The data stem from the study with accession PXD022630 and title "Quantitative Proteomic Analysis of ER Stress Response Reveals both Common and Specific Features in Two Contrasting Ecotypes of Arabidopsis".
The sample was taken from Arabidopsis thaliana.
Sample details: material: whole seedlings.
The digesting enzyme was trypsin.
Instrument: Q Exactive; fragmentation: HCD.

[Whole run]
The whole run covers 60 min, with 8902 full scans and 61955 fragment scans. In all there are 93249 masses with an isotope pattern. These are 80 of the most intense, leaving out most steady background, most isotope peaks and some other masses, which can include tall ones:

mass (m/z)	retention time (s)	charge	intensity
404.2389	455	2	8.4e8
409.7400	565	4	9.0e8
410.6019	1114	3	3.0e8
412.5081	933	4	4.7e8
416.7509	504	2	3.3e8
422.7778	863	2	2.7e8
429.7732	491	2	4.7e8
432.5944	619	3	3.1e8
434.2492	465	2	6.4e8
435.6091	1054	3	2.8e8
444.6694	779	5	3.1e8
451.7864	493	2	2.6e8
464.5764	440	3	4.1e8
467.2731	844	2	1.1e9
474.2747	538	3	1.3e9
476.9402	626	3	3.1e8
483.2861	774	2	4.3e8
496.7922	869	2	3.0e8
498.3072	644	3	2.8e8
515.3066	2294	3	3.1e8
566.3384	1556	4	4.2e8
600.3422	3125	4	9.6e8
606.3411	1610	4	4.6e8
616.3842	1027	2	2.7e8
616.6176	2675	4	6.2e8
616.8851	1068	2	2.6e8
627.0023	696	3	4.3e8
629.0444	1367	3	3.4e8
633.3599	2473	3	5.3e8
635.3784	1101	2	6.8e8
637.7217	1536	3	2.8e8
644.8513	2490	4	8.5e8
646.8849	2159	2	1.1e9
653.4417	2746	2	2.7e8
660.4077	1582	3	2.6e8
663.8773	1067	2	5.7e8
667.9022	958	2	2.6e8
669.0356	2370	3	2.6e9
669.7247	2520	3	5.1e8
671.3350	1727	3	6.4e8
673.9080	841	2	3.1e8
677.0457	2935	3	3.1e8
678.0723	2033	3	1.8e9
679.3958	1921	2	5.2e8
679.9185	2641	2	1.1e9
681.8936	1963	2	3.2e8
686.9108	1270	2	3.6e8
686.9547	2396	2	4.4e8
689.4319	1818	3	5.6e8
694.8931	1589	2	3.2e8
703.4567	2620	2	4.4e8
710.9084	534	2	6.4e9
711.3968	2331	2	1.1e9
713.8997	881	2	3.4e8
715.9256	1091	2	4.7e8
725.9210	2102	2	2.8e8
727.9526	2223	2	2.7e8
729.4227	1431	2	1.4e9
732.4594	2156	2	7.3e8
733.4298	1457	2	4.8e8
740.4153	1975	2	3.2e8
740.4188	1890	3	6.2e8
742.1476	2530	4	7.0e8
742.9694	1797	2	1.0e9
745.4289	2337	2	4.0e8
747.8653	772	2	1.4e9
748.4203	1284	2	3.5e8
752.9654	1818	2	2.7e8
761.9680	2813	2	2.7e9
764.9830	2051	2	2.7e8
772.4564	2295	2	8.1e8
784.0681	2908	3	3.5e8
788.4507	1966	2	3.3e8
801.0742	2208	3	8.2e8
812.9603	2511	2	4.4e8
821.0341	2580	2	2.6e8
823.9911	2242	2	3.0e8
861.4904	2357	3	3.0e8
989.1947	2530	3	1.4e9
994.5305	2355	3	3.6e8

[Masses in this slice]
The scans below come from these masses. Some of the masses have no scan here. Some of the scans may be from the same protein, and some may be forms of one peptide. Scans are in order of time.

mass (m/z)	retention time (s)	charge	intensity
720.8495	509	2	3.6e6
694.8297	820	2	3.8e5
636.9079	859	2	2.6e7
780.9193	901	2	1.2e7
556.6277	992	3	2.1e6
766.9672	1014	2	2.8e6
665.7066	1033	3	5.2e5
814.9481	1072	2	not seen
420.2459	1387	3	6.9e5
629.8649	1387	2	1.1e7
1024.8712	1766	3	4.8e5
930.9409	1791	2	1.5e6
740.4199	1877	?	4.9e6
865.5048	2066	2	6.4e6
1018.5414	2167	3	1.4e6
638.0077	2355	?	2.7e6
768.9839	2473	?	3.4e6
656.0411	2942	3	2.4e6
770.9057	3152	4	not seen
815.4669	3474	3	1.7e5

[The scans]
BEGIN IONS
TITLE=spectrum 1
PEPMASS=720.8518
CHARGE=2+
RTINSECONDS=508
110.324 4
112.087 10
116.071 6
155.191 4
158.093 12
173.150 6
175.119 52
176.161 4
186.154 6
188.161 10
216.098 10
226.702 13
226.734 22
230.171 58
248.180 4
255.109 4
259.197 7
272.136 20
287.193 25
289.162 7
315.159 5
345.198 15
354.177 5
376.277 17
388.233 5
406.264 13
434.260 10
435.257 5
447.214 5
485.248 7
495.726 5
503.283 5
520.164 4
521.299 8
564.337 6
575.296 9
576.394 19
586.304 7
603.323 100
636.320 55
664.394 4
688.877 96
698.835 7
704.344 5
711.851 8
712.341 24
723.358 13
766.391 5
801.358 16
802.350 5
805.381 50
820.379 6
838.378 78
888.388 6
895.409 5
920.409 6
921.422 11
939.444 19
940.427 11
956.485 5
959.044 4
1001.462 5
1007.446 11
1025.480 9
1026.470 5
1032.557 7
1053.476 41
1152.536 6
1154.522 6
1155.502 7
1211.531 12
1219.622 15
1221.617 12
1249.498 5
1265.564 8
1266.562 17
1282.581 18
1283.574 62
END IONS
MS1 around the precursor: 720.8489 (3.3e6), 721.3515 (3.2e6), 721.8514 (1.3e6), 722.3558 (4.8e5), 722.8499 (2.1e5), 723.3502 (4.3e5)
Peak assignments: 175.119: y1 | 289.162: y2 | 388.233: y3 | 603.323: y5 | 805.381: y7 | 920.409: y8 | 1007.446: y9 | 1154.522: y10 | 287.193: b1 | 434.260: b2 | 521.299: b3 | 636.320: b4 | 723.358: b5 | 838.378: b6 | 939.444: b7 | 1053.476: b8 | 1152.536: b9 | 1266.562: b10 | 158.093: y1-NH3 | 272.136: y2-NH3 | 485.248: y4-NH3 | 586.304: y5-NH3 | 503.283: b3-H2O | 820.379: b6-H2O | 921.422: b7-H2O | 259.197: a1 | 406.264: a2 | 1025.480: a8 | 711.851: prec-H2O++ | 712.341: prec-NH3++ | 216.098: internal TN | 112.087: Imm-R-NH3 | 230.171: tag ion | 435.257: b2 M+1 | 1026.470: a8 M+1
Ranking: {"(+229.16)-GFSDSDTNVNR": "90%"}
From: PB1 domain-containing protein (AN1_LOCUS7164, A0A654EQW2)

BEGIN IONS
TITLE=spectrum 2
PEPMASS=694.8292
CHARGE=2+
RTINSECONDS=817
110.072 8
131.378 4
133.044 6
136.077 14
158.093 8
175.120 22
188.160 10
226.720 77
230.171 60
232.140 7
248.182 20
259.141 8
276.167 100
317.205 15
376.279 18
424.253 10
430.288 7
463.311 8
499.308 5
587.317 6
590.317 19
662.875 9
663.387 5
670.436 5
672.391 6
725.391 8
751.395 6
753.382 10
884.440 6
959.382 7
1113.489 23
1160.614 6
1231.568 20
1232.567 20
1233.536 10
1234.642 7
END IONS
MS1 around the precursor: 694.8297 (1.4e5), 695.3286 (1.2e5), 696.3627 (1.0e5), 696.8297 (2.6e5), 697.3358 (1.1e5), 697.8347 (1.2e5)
Peak assignments: 175.120: y1 | 276.167: y2 | 959.382: y8 | 317.205: b1 | 430.288: b2 | 590.317: b3 | 753.382: b4 | 884.440: b5 | 1113.489: b8 | 158.093: y1-NH3 | 259.141: y2-NH3 | 725.391: a4 | 133.044: Imm-C(cam) | 136.077: Imm-Y | 230.171: tag ion
Ranking: {"(+229.16)-SLC(+57.02)YMGGDTR": "90%"}
From: PB1 domain-containing protein (AN1_LOCUS7164, A0A654EQW2)

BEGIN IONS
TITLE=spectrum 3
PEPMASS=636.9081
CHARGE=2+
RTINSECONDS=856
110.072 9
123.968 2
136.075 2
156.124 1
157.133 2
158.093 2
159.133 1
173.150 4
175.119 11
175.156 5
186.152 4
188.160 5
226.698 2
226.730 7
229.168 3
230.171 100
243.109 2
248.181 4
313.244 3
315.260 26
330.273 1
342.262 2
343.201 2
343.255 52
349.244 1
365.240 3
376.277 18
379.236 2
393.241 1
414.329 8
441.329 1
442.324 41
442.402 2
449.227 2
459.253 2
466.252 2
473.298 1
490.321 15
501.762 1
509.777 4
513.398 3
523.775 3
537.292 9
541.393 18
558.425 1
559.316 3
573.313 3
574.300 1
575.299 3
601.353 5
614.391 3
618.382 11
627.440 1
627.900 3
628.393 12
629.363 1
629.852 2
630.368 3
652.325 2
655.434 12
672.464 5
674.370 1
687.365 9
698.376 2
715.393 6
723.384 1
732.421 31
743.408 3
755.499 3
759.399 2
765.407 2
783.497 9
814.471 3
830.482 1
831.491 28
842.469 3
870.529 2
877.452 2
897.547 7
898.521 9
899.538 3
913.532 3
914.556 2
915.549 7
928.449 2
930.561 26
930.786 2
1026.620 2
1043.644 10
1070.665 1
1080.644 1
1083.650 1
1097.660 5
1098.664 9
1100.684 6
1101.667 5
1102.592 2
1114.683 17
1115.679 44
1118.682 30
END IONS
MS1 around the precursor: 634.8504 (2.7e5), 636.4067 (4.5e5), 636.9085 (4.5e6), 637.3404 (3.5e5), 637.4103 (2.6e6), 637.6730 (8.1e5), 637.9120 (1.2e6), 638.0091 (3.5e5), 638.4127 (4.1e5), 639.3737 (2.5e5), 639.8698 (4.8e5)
Peak assignments: 376.277: y1 | 490.321: y2 | 618.382: y3 | 732.421: y4 | 831.491: y5 | 930.561: y6 | 343.255: b1 | 442.324: b2 | 541.393: b3 | 655.434: b4 | 783.497: b5 | 473.298: y2-NH3 | 601.353: y3-NH3 | 715.393: y4-NH3 | 814.471: y5-NH3 | 913.532: y6-NH3 | 315.260: a1 | 414.329: a2 | 513.398: a3 | 627.440: a4 | 755.499: a5 | 627.900: prec-H2O++ | 628.393: prec-NH3++ | 243.109: internal NQ | 230.171: tag ion
Ranking: {"(+229.16)-LVVNQNK(+229.16)": "90%"}
From: Clathrin heavy chain 2 (CHC2, Q0WLB5) (or a close relative)

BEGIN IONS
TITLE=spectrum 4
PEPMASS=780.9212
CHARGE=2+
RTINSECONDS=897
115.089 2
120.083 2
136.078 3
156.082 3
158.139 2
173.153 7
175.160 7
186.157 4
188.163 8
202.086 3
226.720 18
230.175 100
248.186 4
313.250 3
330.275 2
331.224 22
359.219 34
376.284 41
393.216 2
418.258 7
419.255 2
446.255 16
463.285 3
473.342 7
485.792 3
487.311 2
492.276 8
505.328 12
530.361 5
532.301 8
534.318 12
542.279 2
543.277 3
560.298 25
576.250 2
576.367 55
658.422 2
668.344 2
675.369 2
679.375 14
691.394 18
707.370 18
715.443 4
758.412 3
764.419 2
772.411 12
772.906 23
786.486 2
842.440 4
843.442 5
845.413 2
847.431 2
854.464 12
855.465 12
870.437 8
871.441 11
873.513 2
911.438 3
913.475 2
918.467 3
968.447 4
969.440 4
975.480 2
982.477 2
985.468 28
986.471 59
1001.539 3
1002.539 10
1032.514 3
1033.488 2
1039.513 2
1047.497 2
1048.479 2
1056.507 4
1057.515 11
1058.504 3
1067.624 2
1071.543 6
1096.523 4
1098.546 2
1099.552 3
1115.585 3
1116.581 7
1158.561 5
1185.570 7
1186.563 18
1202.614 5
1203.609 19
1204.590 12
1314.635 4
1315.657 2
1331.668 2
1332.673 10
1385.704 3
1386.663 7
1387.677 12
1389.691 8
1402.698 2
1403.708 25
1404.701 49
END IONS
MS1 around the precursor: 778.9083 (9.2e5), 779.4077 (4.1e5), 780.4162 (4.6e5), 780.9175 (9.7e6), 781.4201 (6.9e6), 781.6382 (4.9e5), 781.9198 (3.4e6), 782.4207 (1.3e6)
Peak assignments: 376.284: y1 | 505.328: y2 | 576.367: y3 | 691.394: y4 | 854.464: y5 | 1001.539: y6 | 1115.585: y7 | 1202.614: y8 | 359.219: b1 | 446.255: b2 | 560.298: b3 | 707.370: b4 | 870.437: b5 | 985.468: b6 | 1056.507: b7 | 487.311: y2-H2O | 1098.546: y7-NH3 | 543.277: b3-NH3 | 968.447: b6-NH3 | 331.224: a1 | 418.258: a2 | 532.301: a3 | 679.375: a4 | 842.440: a5 | 772.411: prec-NH3++ | 120.083: Imm-F | 136.078: Imm-Y | 230.175: tag ion | 419.255: a2 M+1 | 855.465: y5 M+1 | 969.440: b6-NH3 M+1 | 1099.552: y7-NH3 M+1
Ranking: {"(+229.16)-ESNFYDAEK(+229.16)": "99%"}
From: Clathrin heavy chain 2 (CHC2, Q0WLB5) (or a close relative)
Probably co-isolated: (+229.16)-M(+15.99)YQGGEAGGPAAGGM(+15.99)DEDVPPSAGGAGPK(+229.16), 4+, precursor 781.12. Ions: 473.342: y2 | 530.361: y3 | 658.422: y5 | 668.344: b3 | 715.443: y6 | 786.486: y7 | 873.513: y8 | 911.438: b6 | 982.477: b7 | 1067.624: y10 | 1096.523: b9

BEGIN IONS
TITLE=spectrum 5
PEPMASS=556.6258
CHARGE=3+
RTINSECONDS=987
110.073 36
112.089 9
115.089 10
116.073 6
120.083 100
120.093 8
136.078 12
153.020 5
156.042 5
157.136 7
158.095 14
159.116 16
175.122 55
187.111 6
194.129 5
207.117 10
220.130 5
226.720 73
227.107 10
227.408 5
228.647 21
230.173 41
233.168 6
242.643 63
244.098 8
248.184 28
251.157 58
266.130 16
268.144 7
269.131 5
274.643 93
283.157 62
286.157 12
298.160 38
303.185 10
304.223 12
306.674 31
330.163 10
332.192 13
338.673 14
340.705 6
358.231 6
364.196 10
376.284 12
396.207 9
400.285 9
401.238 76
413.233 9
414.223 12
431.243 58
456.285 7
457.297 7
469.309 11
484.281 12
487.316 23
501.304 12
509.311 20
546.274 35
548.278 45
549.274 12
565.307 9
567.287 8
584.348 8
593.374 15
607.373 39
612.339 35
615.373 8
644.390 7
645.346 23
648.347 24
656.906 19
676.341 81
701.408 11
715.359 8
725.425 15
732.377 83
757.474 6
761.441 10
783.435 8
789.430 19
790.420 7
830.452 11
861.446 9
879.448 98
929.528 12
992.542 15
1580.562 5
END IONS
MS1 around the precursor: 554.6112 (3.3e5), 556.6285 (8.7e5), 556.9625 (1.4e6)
Peak assignments: 175.122: y1 | 303.185: y2 | 431.243: y3 | 546.274: y4 | 645.346: y5 | 732.377: y6 | 879.448: y7 | 992.542: y8 | 401.238: b2 | 548.278: b3 | 676.341: b4 | 789.430: b5 | 158.095: y1-NH3 | 286.157: y2-NH3 | 413.233: y3-H2O | 414.223: y3-NH3 | 715.359: y6-NH3 | 861.446: y7-H2O | 484.281: b3-CH4SO | 612.339: b4-CH4SO | 725.425: b5-CH4SO | 648.347: a4 | 761.441: a5 | 112.089: Imm-R-NH3 | 120.083: Imm-F | 230.173: tag ion | 549.274: b3 M+1
Ranking: {"(+229.16)-GNM(+15.99)QLFSVDQQR": "99%"}
From: Clathrin heavy chain 2 (CHC2, Q0WLB5) (or a close relative)

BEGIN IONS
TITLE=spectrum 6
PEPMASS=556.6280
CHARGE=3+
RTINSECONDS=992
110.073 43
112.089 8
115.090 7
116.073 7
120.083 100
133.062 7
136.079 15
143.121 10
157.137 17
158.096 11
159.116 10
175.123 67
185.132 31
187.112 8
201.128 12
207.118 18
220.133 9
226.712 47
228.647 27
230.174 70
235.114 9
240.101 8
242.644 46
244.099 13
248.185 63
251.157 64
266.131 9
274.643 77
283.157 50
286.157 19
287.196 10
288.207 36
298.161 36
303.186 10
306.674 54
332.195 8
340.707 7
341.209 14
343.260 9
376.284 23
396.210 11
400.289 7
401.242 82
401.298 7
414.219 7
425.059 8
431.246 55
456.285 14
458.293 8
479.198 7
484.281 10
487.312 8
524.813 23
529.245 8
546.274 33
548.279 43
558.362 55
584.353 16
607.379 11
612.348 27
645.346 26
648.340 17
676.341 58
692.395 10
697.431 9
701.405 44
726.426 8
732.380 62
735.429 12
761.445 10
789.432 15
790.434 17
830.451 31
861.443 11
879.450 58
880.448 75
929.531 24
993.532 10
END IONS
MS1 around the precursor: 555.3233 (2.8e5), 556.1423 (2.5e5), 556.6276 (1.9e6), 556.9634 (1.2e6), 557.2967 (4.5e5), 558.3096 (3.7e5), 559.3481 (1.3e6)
The same precursor as scan 5 and at about the same time. Recurring here: scan 5's b5, y1, y2, y3, y4, y5, y6 and y7.
Peak assignments: 175.123: y1 | 303.186: y2 | 431.246: y3 | 546.274: y4 | 645.346: y5 | 732.380: y6 | 879.450: y7 | 287.196: b1 | 401.242: b2 | 548.279: b3 | 676.341: b4 | 789.432: b5 | 158.096: y1-NH3 | 286.157: y2-NH3 | 414.219: y3-NH3 | 529.245: y4-NH3 | 861.443: y7-H2O | 484.281: b3-CH4SO | 612.348: b4-CH4SO | 648.340: a4 | 112.089: Imm-R-NH3 | 120.083: Imm-F | 230.174: tag ion
Ranking: {"(+229.16)-GNM(+15.99)QLFSVDQQR": "99%"}
From: Clathrin heavy chain 2 (CHC2, Q0WLB5) (or a close relative)

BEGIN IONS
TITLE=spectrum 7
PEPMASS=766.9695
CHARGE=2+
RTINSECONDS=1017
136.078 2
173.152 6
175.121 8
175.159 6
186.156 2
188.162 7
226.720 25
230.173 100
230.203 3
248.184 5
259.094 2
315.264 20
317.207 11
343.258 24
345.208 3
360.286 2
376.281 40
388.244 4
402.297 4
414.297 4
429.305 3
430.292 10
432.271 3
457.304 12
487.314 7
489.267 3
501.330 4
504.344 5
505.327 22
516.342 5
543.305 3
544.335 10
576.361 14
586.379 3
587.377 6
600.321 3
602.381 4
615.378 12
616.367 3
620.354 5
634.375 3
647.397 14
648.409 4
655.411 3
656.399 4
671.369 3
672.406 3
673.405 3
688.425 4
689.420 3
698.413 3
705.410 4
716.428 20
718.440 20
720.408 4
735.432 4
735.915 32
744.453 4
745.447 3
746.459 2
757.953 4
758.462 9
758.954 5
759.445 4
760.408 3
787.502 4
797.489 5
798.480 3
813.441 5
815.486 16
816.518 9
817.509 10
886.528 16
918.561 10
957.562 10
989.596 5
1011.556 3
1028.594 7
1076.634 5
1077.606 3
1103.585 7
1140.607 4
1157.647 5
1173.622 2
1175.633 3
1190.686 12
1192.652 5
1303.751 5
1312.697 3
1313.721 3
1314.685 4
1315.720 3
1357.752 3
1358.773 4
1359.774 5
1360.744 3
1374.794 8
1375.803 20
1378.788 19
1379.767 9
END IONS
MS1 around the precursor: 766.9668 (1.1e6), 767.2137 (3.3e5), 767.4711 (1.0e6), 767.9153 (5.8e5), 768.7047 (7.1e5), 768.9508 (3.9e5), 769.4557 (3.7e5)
Peak assignments: 376.281: y1 | 505.327: y2 | 576.361: y3 | 647.397: y4 | 718.440: y5 | 817.509: y6 | 918.561: y7 | 989.596: y8 | 1076.634: y9 | 1190.686: y10 | 343.258: b1 | 457.304: b2 | 544.335: b3 | 615.378: b4 | 716.428: b5 | 815.486: b6 | 886.528: b7 | 957.562: b8 | 1028.594: b9 | 1157.647: b10 | 487.314: y2-H2O | 1173.622: y10-NH3 | 698.413: b5-H2O | 797.489: b6-H2O | 798.480: b6-NH3 | 1011.556: b9-NH3 | 1140.607: b10-NH3 | 315.264: a1 | 429.305: a2 | 516.342: a3 | 587.377: a4 | 688.425: a5 | 787.502: a6 | 757.953: prec-H2O++ | 758.462: prec-NH3++ | 230.173: tag ion | 648.409: y4 M+1 | 689.420: a5 M+1 | 758.954: prec-NH3++ M+1 | 759.445: prec-NH3++ M+2
Ranking: {"(+229.16)-INSATVAAAEK(+229.16)": "99%"}
From: SAP domain-containing protein (AXX17_At4g45060, A0A178V0X9)

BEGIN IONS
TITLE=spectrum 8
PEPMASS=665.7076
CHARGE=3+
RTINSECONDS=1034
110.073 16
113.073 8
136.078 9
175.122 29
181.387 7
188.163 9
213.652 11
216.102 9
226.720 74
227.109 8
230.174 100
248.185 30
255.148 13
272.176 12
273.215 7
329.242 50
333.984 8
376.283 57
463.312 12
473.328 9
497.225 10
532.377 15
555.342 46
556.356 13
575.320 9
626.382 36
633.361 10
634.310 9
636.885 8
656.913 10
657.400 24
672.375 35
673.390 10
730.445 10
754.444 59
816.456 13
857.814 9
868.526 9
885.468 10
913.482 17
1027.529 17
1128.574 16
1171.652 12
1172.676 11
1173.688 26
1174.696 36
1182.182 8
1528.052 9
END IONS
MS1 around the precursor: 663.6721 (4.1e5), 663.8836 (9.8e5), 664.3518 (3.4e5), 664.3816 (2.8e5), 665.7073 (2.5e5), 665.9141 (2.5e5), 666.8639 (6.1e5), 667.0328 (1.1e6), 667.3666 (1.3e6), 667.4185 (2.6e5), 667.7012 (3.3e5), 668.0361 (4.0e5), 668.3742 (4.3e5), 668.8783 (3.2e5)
Peak assignments: 175.122: y1 | 272.176: y2 | 575.320: y5 | 672.375: y6 | 913.482: y9 | 1027.529: y10 | 1128.574: y11 | 329.242: b1 | 555.342: b3 | 626.382: b4 | 754.444: b5 | 255.148: y2-NH3 | 230.174: tag ion | 673.390: y6 M+1
Ranking: {"(+229.16)-VPEAQITNSAT(-18.01)PTTTPR": "55%", "(+229.16)-VPEAQITNS(-18.01)ATPTTTPR": "30%"}
From: SAP domain-containing protein (AXX17_At4g45060, A0A178V0X9)

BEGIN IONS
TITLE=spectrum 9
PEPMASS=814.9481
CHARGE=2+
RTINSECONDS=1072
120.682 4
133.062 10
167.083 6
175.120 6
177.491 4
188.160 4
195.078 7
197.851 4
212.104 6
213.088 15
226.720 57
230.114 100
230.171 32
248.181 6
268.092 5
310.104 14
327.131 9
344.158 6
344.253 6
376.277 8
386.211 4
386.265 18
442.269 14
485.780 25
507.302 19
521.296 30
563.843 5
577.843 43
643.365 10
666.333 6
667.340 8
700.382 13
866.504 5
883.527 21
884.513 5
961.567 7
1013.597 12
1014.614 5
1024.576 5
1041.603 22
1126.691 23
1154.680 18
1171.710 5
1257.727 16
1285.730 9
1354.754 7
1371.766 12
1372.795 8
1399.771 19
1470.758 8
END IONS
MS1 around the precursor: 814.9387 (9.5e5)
Peak assignments: 133.062: y1 | 230.114: y2 | 344.158: y3 | 386.265: b1 | 883.527: b6 | 442.269: b6++ | 485.780: b7++ | 1041.603: b8 | 521.296: b8++ | 1154.680: b9 | 577.843: b9++ | 1285.730: b10 | 643.365: b10++ | 1399.771: b11 | 700.382: b11++ | 212.104: y2-H2O | 213.088: y2-NH3 | 327.131: y3-NH3 | 866.504: b6-NH3 | 1024.576: b8-NH3 | 1013.597: a8 | 1126.691: a9 | 1257.727: a10 | 1371.766: a11 | 230.171: tag ion | 1014.614: a8 M+1
Ranking: {"(+229.16)-RPITADSALMNPN": "99%"}
From: Clathrin heavy chain 2 (CHC2, Q0WLB5) (or a close relative)

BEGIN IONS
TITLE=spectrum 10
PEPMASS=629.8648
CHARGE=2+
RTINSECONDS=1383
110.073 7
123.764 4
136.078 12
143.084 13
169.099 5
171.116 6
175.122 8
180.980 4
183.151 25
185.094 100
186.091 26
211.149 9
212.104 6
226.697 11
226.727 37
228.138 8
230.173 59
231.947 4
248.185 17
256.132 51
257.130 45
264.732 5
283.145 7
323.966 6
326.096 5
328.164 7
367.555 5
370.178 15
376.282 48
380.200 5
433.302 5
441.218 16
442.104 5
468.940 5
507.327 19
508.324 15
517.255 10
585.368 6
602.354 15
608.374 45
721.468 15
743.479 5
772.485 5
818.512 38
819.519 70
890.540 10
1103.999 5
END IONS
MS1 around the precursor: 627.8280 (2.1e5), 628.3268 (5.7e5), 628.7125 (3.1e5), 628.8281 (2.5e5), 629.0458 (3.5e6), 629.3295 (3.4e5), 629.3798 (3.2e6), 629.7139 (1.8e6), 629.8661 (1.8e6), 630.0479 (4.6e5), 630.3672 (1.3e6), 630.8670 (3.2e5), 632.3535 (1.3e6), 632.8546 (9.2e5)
Peak assignments: 376.282: y1 | 507.327: y2 | 608.374: y3 | 721.468: y4 | 818.512: y5 | 185.094: b2 | 256.132: b3 | 370.178: b4 | 441.218: b5 | 228.138: a3 | 143.084: internal AA | 169.099: internal AP | 183.151: internal PI-CO | 186.091: internal AN | 211.149: internal PI | 257.130: internal AAN | 283.145: internal NAP | 328.164: internal AANA | 230.173: tag ion
Ranking: {"(+42.01)-AAANAPITMK(+229.16)": "99%"}
From: Clathrin heavy chain 2 (CHC2, Q0WLB5)

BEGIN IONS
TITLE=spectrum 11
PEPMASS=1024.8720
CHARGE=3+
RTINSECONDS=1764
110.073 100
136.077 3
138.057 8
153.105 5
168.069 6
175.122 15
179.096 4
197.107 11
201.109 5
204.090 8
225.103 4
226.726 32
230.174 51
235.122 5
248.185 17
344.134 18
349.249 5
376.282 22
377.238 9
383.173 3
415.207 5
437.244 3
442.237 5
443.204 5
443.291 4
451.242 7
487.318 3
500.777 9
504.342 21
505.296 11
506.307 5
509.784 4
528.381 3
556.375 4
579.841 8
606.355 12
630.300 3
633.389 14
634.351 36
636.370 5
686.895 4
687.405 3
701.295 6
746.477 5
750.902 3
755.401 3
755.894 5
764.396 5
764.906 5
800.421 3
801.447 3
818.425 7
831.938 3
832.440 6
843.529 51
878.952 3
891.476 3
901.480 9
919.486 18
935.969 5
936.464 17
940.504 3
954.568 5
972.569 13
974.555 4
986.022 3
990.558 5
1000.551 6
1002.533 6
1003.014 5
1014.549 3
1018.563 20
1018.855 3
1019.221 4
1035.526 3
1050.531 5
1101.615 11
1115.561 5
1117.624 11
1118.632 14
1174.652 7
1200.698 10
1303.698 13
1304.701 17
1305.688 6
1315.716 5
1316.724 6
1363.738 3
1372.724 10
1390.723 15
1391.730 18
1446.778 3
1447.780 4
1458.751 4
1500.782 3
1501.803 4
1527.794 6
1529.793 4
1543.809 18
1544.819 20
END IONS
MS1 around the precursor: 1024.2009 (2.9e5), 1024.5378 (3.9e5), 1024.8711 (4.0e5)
Peak assignments: 376.282: y1 | 504.342: y2 | 633.389: y3 | 746.477: y4 | 843.529: y5 | 972.569: y6 | 1101.615: y7 | 1200.698: y8 | 1315.716: y9 | 1446.778: y10 | 1543.809: y11 | 377.238: b1 | 505.296: b2 | 634.351: b3 | 818.425: b5 | 919.486: b6 | 1018.563: b7 | 1117.624: b8 | 1174.652: b9 | 1303.698: b10 | 1390.723: b11 | 1527.794: b12 | 764.396: b12++ | 935.969: b15++ | 487.318: y2-NH3 | 954.568: y6-H2O | 831.938: y12-H2O++ | 832.440: y12-NH3++ | 800.421: b5-H2O | 901.480: b6-H2O | 1000.551: b7-H2O | 1372.724: b11-H2O | 755.401: b12-H2O++ | 755.894: b12-NH3++ | 349.249: a1 | 606.355: a3 | 990.558: a7 | 197.107: internal SH-CO | 225.103: internal SH | 235.122: internal HP | 344.134: internal PMD | 443.204: internal PMDV | 701.295: internal PMDVEE | 110.073: Imm-H | 230.174: tag ion | 506.307: b2 M+1 | 764.906: b12++ M+1 | 936.464: b15++ M+1 | 1118.632: b8 M+1 | 1304.701: b10 M+1 | 1305.688: b10 M+2 | 1316.724: y9 M+1 | 1391.730: b11 M+1 | 1447.780: y10 M+1 | 1544.819: y11 M+1
Ranking: {"(+229.16)-FQEPSTVVGESHPMDVEEPLEQK(+229.16) as its M+2 isotope": "99%"}
From: SAP domain-containing protein (AXX17_At4g45060, A0A178V0X9)

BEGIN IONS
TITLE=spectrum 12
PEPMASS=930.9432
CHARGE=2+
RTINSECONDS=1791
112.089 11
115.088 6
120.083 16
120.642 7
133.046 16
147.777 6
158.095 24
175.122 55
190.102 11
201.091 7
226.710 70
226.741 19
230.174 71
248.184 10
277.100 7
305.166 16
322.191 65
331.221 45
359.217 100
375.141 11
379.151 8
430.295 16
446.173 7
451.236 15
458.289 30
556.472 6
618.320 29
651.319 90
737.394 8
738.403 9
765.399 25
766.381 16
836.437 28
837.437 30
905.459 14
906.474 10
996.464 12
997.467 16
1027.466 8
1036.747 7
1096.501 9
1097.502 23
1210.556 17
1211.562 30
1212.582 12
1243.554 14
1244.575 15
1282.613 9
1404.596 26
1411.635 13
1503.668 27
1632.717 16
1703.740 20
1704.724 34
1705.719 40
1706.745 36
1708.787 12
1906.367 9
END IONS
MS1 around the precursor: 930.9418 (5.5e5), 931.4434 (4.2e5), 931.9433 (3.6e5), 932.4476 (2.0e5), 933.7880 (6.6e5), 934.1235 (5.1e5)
Peak assignments: 175.122: y1 | 322.191: y2 | 451.236: y3 | 651.319: y5 | 1096.501: y9 | 1243.554: y10 | 359.217: b1 | 458.289: b2 | 618.320: b3 | 765.399: b4 | 836.437: b5 | 996.464: b6 | 1210.556: b8 | 158.095: y1-NH3 | 305.166: y2-NH3 | 331.221: a1 | 430.295: a2 | 737.394: a4 | 201.091: internal AE | 375.141: internal C(+57.02)VD | 379.151: internal C(+57.02)FA | 446.173: internal AC(+57.02)VD | 112.089: Imm-R-NH3 | 120.083: Imm-F | 133.046: Imm-C(cam) | 230.174: tag ion | 837.437: b5 M+1 | 1244.575: y10 M+1
Ranking: {"(+229.16)-EVC(+57.02)FAC(+57.02)VDAEEFR": "99%"}
From: Clathrin heavy chain 2 (CHC2, Q0WLB5) (or a close relative)

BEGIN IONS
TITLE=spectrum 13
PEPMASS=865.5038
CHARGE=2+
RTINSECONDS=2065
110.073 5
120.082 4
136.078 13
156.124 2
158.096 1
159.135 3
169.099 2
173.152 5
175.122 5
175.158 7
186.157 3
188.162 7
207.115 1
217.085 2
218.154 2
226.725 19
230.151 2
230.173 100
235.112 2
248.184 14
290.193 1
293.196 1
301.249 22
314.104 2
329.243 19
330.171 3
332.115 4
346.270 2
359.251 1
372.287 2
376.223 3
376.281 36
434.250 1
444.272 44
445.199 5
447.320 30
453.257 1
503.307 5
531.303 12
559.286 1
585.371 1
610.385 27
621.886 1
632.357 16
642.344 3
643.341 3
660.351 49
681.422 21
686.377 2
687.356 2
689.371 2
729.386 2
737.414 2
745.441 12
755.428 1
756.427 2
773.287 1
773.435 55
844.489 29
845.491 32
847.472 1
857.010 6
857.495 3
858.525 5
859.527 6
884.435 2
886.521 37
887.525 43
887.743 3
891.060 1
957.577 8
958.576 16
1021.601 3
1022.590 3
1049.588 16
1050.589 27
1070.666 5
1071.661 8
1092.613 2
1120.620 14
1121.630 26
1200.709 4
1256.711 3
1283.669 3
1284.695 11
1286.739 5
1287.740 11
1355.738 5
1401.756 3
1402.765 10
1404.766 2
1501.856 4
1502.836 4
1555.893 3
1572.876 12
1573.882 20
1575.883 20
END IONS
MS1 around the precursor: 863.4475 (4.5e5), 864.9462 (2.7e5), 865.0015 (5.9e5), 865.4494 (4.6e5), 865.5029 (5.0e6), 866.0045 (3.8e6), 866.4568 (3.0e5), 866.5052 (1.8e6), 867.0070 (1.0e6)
Peak assignments: 376.281: y1 | 447.320: y2 | 610.385: y3 | 681.422: y4 | 844.489: y5 | 957.577: y6 | 1070.666: y7 | 1286.739: y9 | 1401.756: y10 | 329.243: b1 | 444.272: b2 | 531.303: b3 | 660.351: b4 | 773.435: b5 | 886.521: b6 | 1049.588: b7 | 1120.620: b8 | 359.251: y1-NH3 | 642.344: b4-H2O | 755.428: b5-H2O | 301.249: a1 | 503.307: a3 | 632.357: a4 | 745.441: a5 | 858.525: a6 | 1021.601: a7 | 207.115: internal YA-CO | 217.085: internal SE | 235.112: internal YA | 314.104: internal DSE-H2O | 330.171: internal SEL | 332.115: internal DSE | 445.199: internal DSEL | 136.078: Imm-Y | 230.173: tag ion | 845.491: y5 M+1 | 1022.590: a7 M+1
Ranking: {"(+229.16)-VDSELIYAYAK(+229.16)": "99%"}
From: Clathrin heavy chain 2 (CHC2, Q0WLB5) (or a close relative)

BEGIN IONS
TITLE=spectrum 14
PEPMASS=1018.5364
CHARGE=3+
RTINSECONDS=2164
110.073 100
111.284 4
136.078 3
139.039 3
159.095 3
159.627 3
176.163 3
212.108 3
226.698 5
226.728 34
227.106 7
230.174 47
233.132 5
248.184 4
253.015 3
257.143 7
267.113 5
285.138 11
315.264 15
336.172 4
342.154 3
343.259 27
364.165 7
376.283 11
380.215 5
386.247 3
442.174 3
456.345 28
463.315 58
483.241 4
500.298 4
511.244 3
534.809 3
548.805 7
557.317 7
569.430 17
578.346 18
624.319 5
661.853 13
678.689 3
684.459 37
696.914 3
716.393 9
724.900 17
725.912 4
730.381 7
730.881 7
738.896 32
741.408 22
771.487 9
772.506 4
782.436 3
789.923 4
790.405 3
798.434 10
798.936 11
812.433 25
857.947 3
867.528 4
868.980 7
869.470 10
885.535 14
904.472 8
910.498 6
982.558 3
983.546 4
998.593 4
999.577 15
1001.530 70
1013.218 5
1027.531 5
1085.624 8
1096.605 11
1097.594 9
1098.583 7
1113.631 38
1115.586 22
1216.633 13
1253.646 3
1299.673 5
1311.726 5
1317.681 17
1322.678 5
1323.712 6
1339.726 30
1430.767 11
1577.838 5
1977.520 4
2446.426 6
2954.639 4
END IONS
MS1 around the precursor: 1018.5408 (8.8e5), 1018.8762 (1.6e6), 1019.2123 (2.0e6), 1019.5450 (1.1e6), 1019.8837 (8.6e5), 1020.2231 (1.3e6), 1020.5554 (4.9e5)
Peak assignments: 376.283: y1 | 463.315: y2 | 578.346: y3 | 741.408: y4 | 904.472: y5 | 1001.530: y6 | 1115.586: y7 | 1216.633: y8 | 1317.681: y9 | 1430.767: y10 | 1577.838: y11 | 857.947: y12++ | 343.259: b1 | 456.345: b2 | 569.430: b3 | 684.459: b4 | 771.487: b5 | 885.535: b6 | 999.577: b7 | 1113.631: b8 | 1339.726: b10 | 738.896: b11++ | 812.433: b12++ | 868.980: b13++ | 1299.673: y9-H2O | 867.528: b6-H2O | 982.558: b7-NH3 | 1096.605: b8-NH3 | 1322.678: b10-NH3 | 730.381: b11-NH3++ | 910.498: b14-H2O++ | 315.264: a1 | 1085.624: a8 | 1311.726: a10 | 212.108: internal NP | 227.106: internal PE | 257.143: internal HF-CO | 267.113: internal EH | 285.138: internal HF | 364.165: internal PEH | 442.174: internal YYD | 511.244: internal PEHF | 624.319: internal PEHFL | 110.073: Imm-H | 136.078: Imm-Y | 230.174: tag ion | 730.881: b11-NH3++ M+1 | 869.470: b13++ M+1 | 983.546: b7-NH3 M+1 | 1097.594: b8-NH3 M+1 | 1098.583: b8-NH3 M+2
Ranking: {"(+229.16)-IIIDSNNNPEHFLTTNPYYDSK(+229.16)": "99%"}
From: Clathrin heavy chain 2 (CHC2, Q0WLB5) (or a close relative)

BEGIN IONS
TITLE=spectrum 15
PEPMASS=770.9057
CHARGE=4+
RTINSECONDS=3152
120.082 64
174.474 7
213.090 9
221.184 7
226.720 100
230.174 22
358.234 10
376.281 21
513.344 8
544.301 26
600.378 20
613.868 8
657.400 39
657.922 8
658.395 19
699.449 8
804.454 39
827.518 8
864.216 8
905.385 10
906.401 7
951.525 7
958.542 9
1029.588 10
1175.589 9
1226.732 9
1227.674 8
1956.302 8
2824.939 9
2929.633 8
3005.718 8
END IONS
Peak assignments: 376.281: y1 | 513.344: y2 | 600.378: y3 | 699.449: y4 | 827.518: y5 | 958.542: y6 | 1029.588: y7 | 358.234: b1 | 544.301: b3 | 657.400: b4 | 804.454: b5 | 951.525: b6 | 213.090: internal PD | 120.082: Imm-F | 230.174: tag ion | 658.395: b4 M+1
Ranking: {"(+229.16)-QADLFFPPDFADDFPVAMQVSHK(+229.16)": "99%"}
From: Clathrin heavy chain 2 (CHC2, Q0WLB5) (or a close relative)

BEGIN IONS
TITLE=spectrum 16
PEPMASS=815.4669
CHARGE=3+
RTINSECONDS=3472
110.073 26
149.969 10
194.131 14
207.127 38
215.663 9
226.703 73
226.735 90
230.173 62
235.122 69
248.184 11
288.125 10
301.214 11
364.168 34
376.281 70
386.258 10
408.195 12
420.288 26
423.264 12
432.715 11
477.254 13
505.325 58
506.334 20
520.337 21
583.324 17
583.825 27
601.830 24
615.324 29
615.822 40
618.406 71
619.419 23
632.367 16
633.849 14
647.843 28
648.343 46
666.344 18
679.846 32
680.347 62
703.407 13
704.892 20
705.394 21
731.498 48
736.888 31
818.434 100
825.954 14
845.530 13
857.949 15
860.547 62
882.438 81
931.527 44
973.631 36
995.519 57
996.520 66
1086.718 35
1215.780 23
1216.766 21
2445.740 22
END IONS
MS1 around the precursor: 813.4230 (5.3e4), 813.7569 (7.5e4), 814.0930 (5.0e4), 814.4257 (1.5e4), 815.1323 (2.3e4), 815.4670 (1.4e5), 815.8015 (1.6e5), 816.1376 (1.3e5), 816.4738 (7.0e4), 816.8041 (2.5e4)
Peak assignments: 376.281: y1 | 505.325: y2 | 618.406: y3 | 731.498: y4 | 860.547: y5 | 973.631: y6 | 1086.718: y7 | 1215.780: y8 | 301.214: b1 | 882.438: b6 | 995.519: b7 | 615.324: b9++ | 679.846: b10++ | 632.367: b4-CH4SO | 703.407: b5-CH4SO | 818.434: b6-CH4SO | 931.527: b7-CH4SO | 420.288: a2 | 288.125: internal TAD | 364.168: internal PHE | 477.254: internal LPHE | 110.073: Imm-H | 230.173: tag ion | 506.334: y2 M+1 | 615.822: b9++ M+1 | 619.419: y3 M+1 | 996.520: b7 M+1 | 1216.766: y8 M+1
Ranking: {"(+229.16)-AFM(+15.99)TADLPHELIELLEK(+229.16)": "99%"}
From: Clathrin heavy chain 2 (CHC2, Q0WLB5) (or a close relative)

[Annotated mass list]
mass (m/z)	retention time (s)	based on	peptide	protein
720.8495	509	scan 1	(+229.16)-GFSDSDTNVNR	PB1 domain-containing protein (A0A654EQW2)
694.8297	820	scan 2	(+229.16)-SLC(+57.02)YMGGDTR	PB1 domain-containing protein (A0A654EQW2)
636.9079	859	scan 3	(+229.16)-LVVNQNK(+229.16)	CHC2 (or a close relative)
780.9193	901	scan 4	(+229.16)-ESNFYDAEK(+229.16)	CHC2 (or a close relative)
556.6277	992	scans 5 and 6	(+229.16)-GNM(+15.99)QLFSVDQQR	CHC2 (or a close relative)
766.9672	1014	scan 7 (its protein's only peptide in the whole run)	(+229.16)-INSATVAAAEK(+229.16)	SAP domain-containing protein (A0A178V0X9) (rests on one peptide)
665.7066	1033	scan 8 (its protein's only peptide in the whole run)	(+229.16)-VPEAQITNSAT(-18.01)PTTTPR (site uncertain)	SAP domain-containing protein (A0A178V0X9) (rests on one peptide)
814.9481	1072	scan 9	(+229.16)-RPITADSALMNPN	CHC2 (or a close relative)
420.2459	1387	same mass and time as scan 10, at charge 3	(+42.01)-AAANAPITMK(+229.16)	CHC2
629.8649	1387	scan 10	(+42.01)-AAANAPITMK(+229.16)	CHC2
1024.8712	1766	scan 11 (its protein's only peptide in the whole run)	(+229.16)-FQEPSTVVGESHPMDVEEPLEQK(+229.16) as its M+2 isotope	SAP domain-containing protein (A0A178V0X9) (rests on one peptide)
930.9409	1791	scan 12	(+229.16)-EVC(+57.02)FAC(+57.02)VDAEEFR	CHC2 (or a close relative)
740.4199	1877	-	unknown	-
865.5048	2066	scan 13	(+229.16)-VDSELIYAYAK(+229.16)	CHC2 (or a close relative)
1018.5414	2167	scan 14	(+229.16)-IIIDSNNNPEHFLTTNPYYDSK(+229.16)	CHC2 (or a close relative)
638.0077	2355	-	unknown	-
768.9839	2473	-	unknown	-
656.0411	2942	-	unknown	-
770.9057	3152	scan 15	(+229.16)-QADLFFPPDFADDFPVAMQVSHK(+229.16)	CHC2 (or a close relative)
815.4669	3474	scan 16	(+229.16)-AFM(+15.99)TADLPHELIELLEK(+229.16)	CHC2 (or a close relative)

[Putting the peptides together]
- Scans 1 and 2: 2 peptides of PB1 domain-containing protein (AN1_LOCUS7164, A0A654EQW2). These scans cover residues 93-102 and 216-226 of its 720 residues.
- Scans 3, 4, 5, 6, 9, 10, 12, 13, 14, 15 and 16: 10 peptides of Clathrin heavy chain 2 (CHC2, Q0WLB5). These scans cover residues 2-11, 64-76, 189-200, 260-282, 451-457, 764-772, 896-917, 1008-1024, 1183-1193 and 1269-1281 of its 1703 residues. 9 of the peptides could also come from a close relative.
- Scans 7, 8 and 11: 3 peptides of SAP domain-containing protein (AXX17_At4g45060, A0A178V0X9). These scans cover residues 58-68, 261-283 and 407-423 of its 635 residues.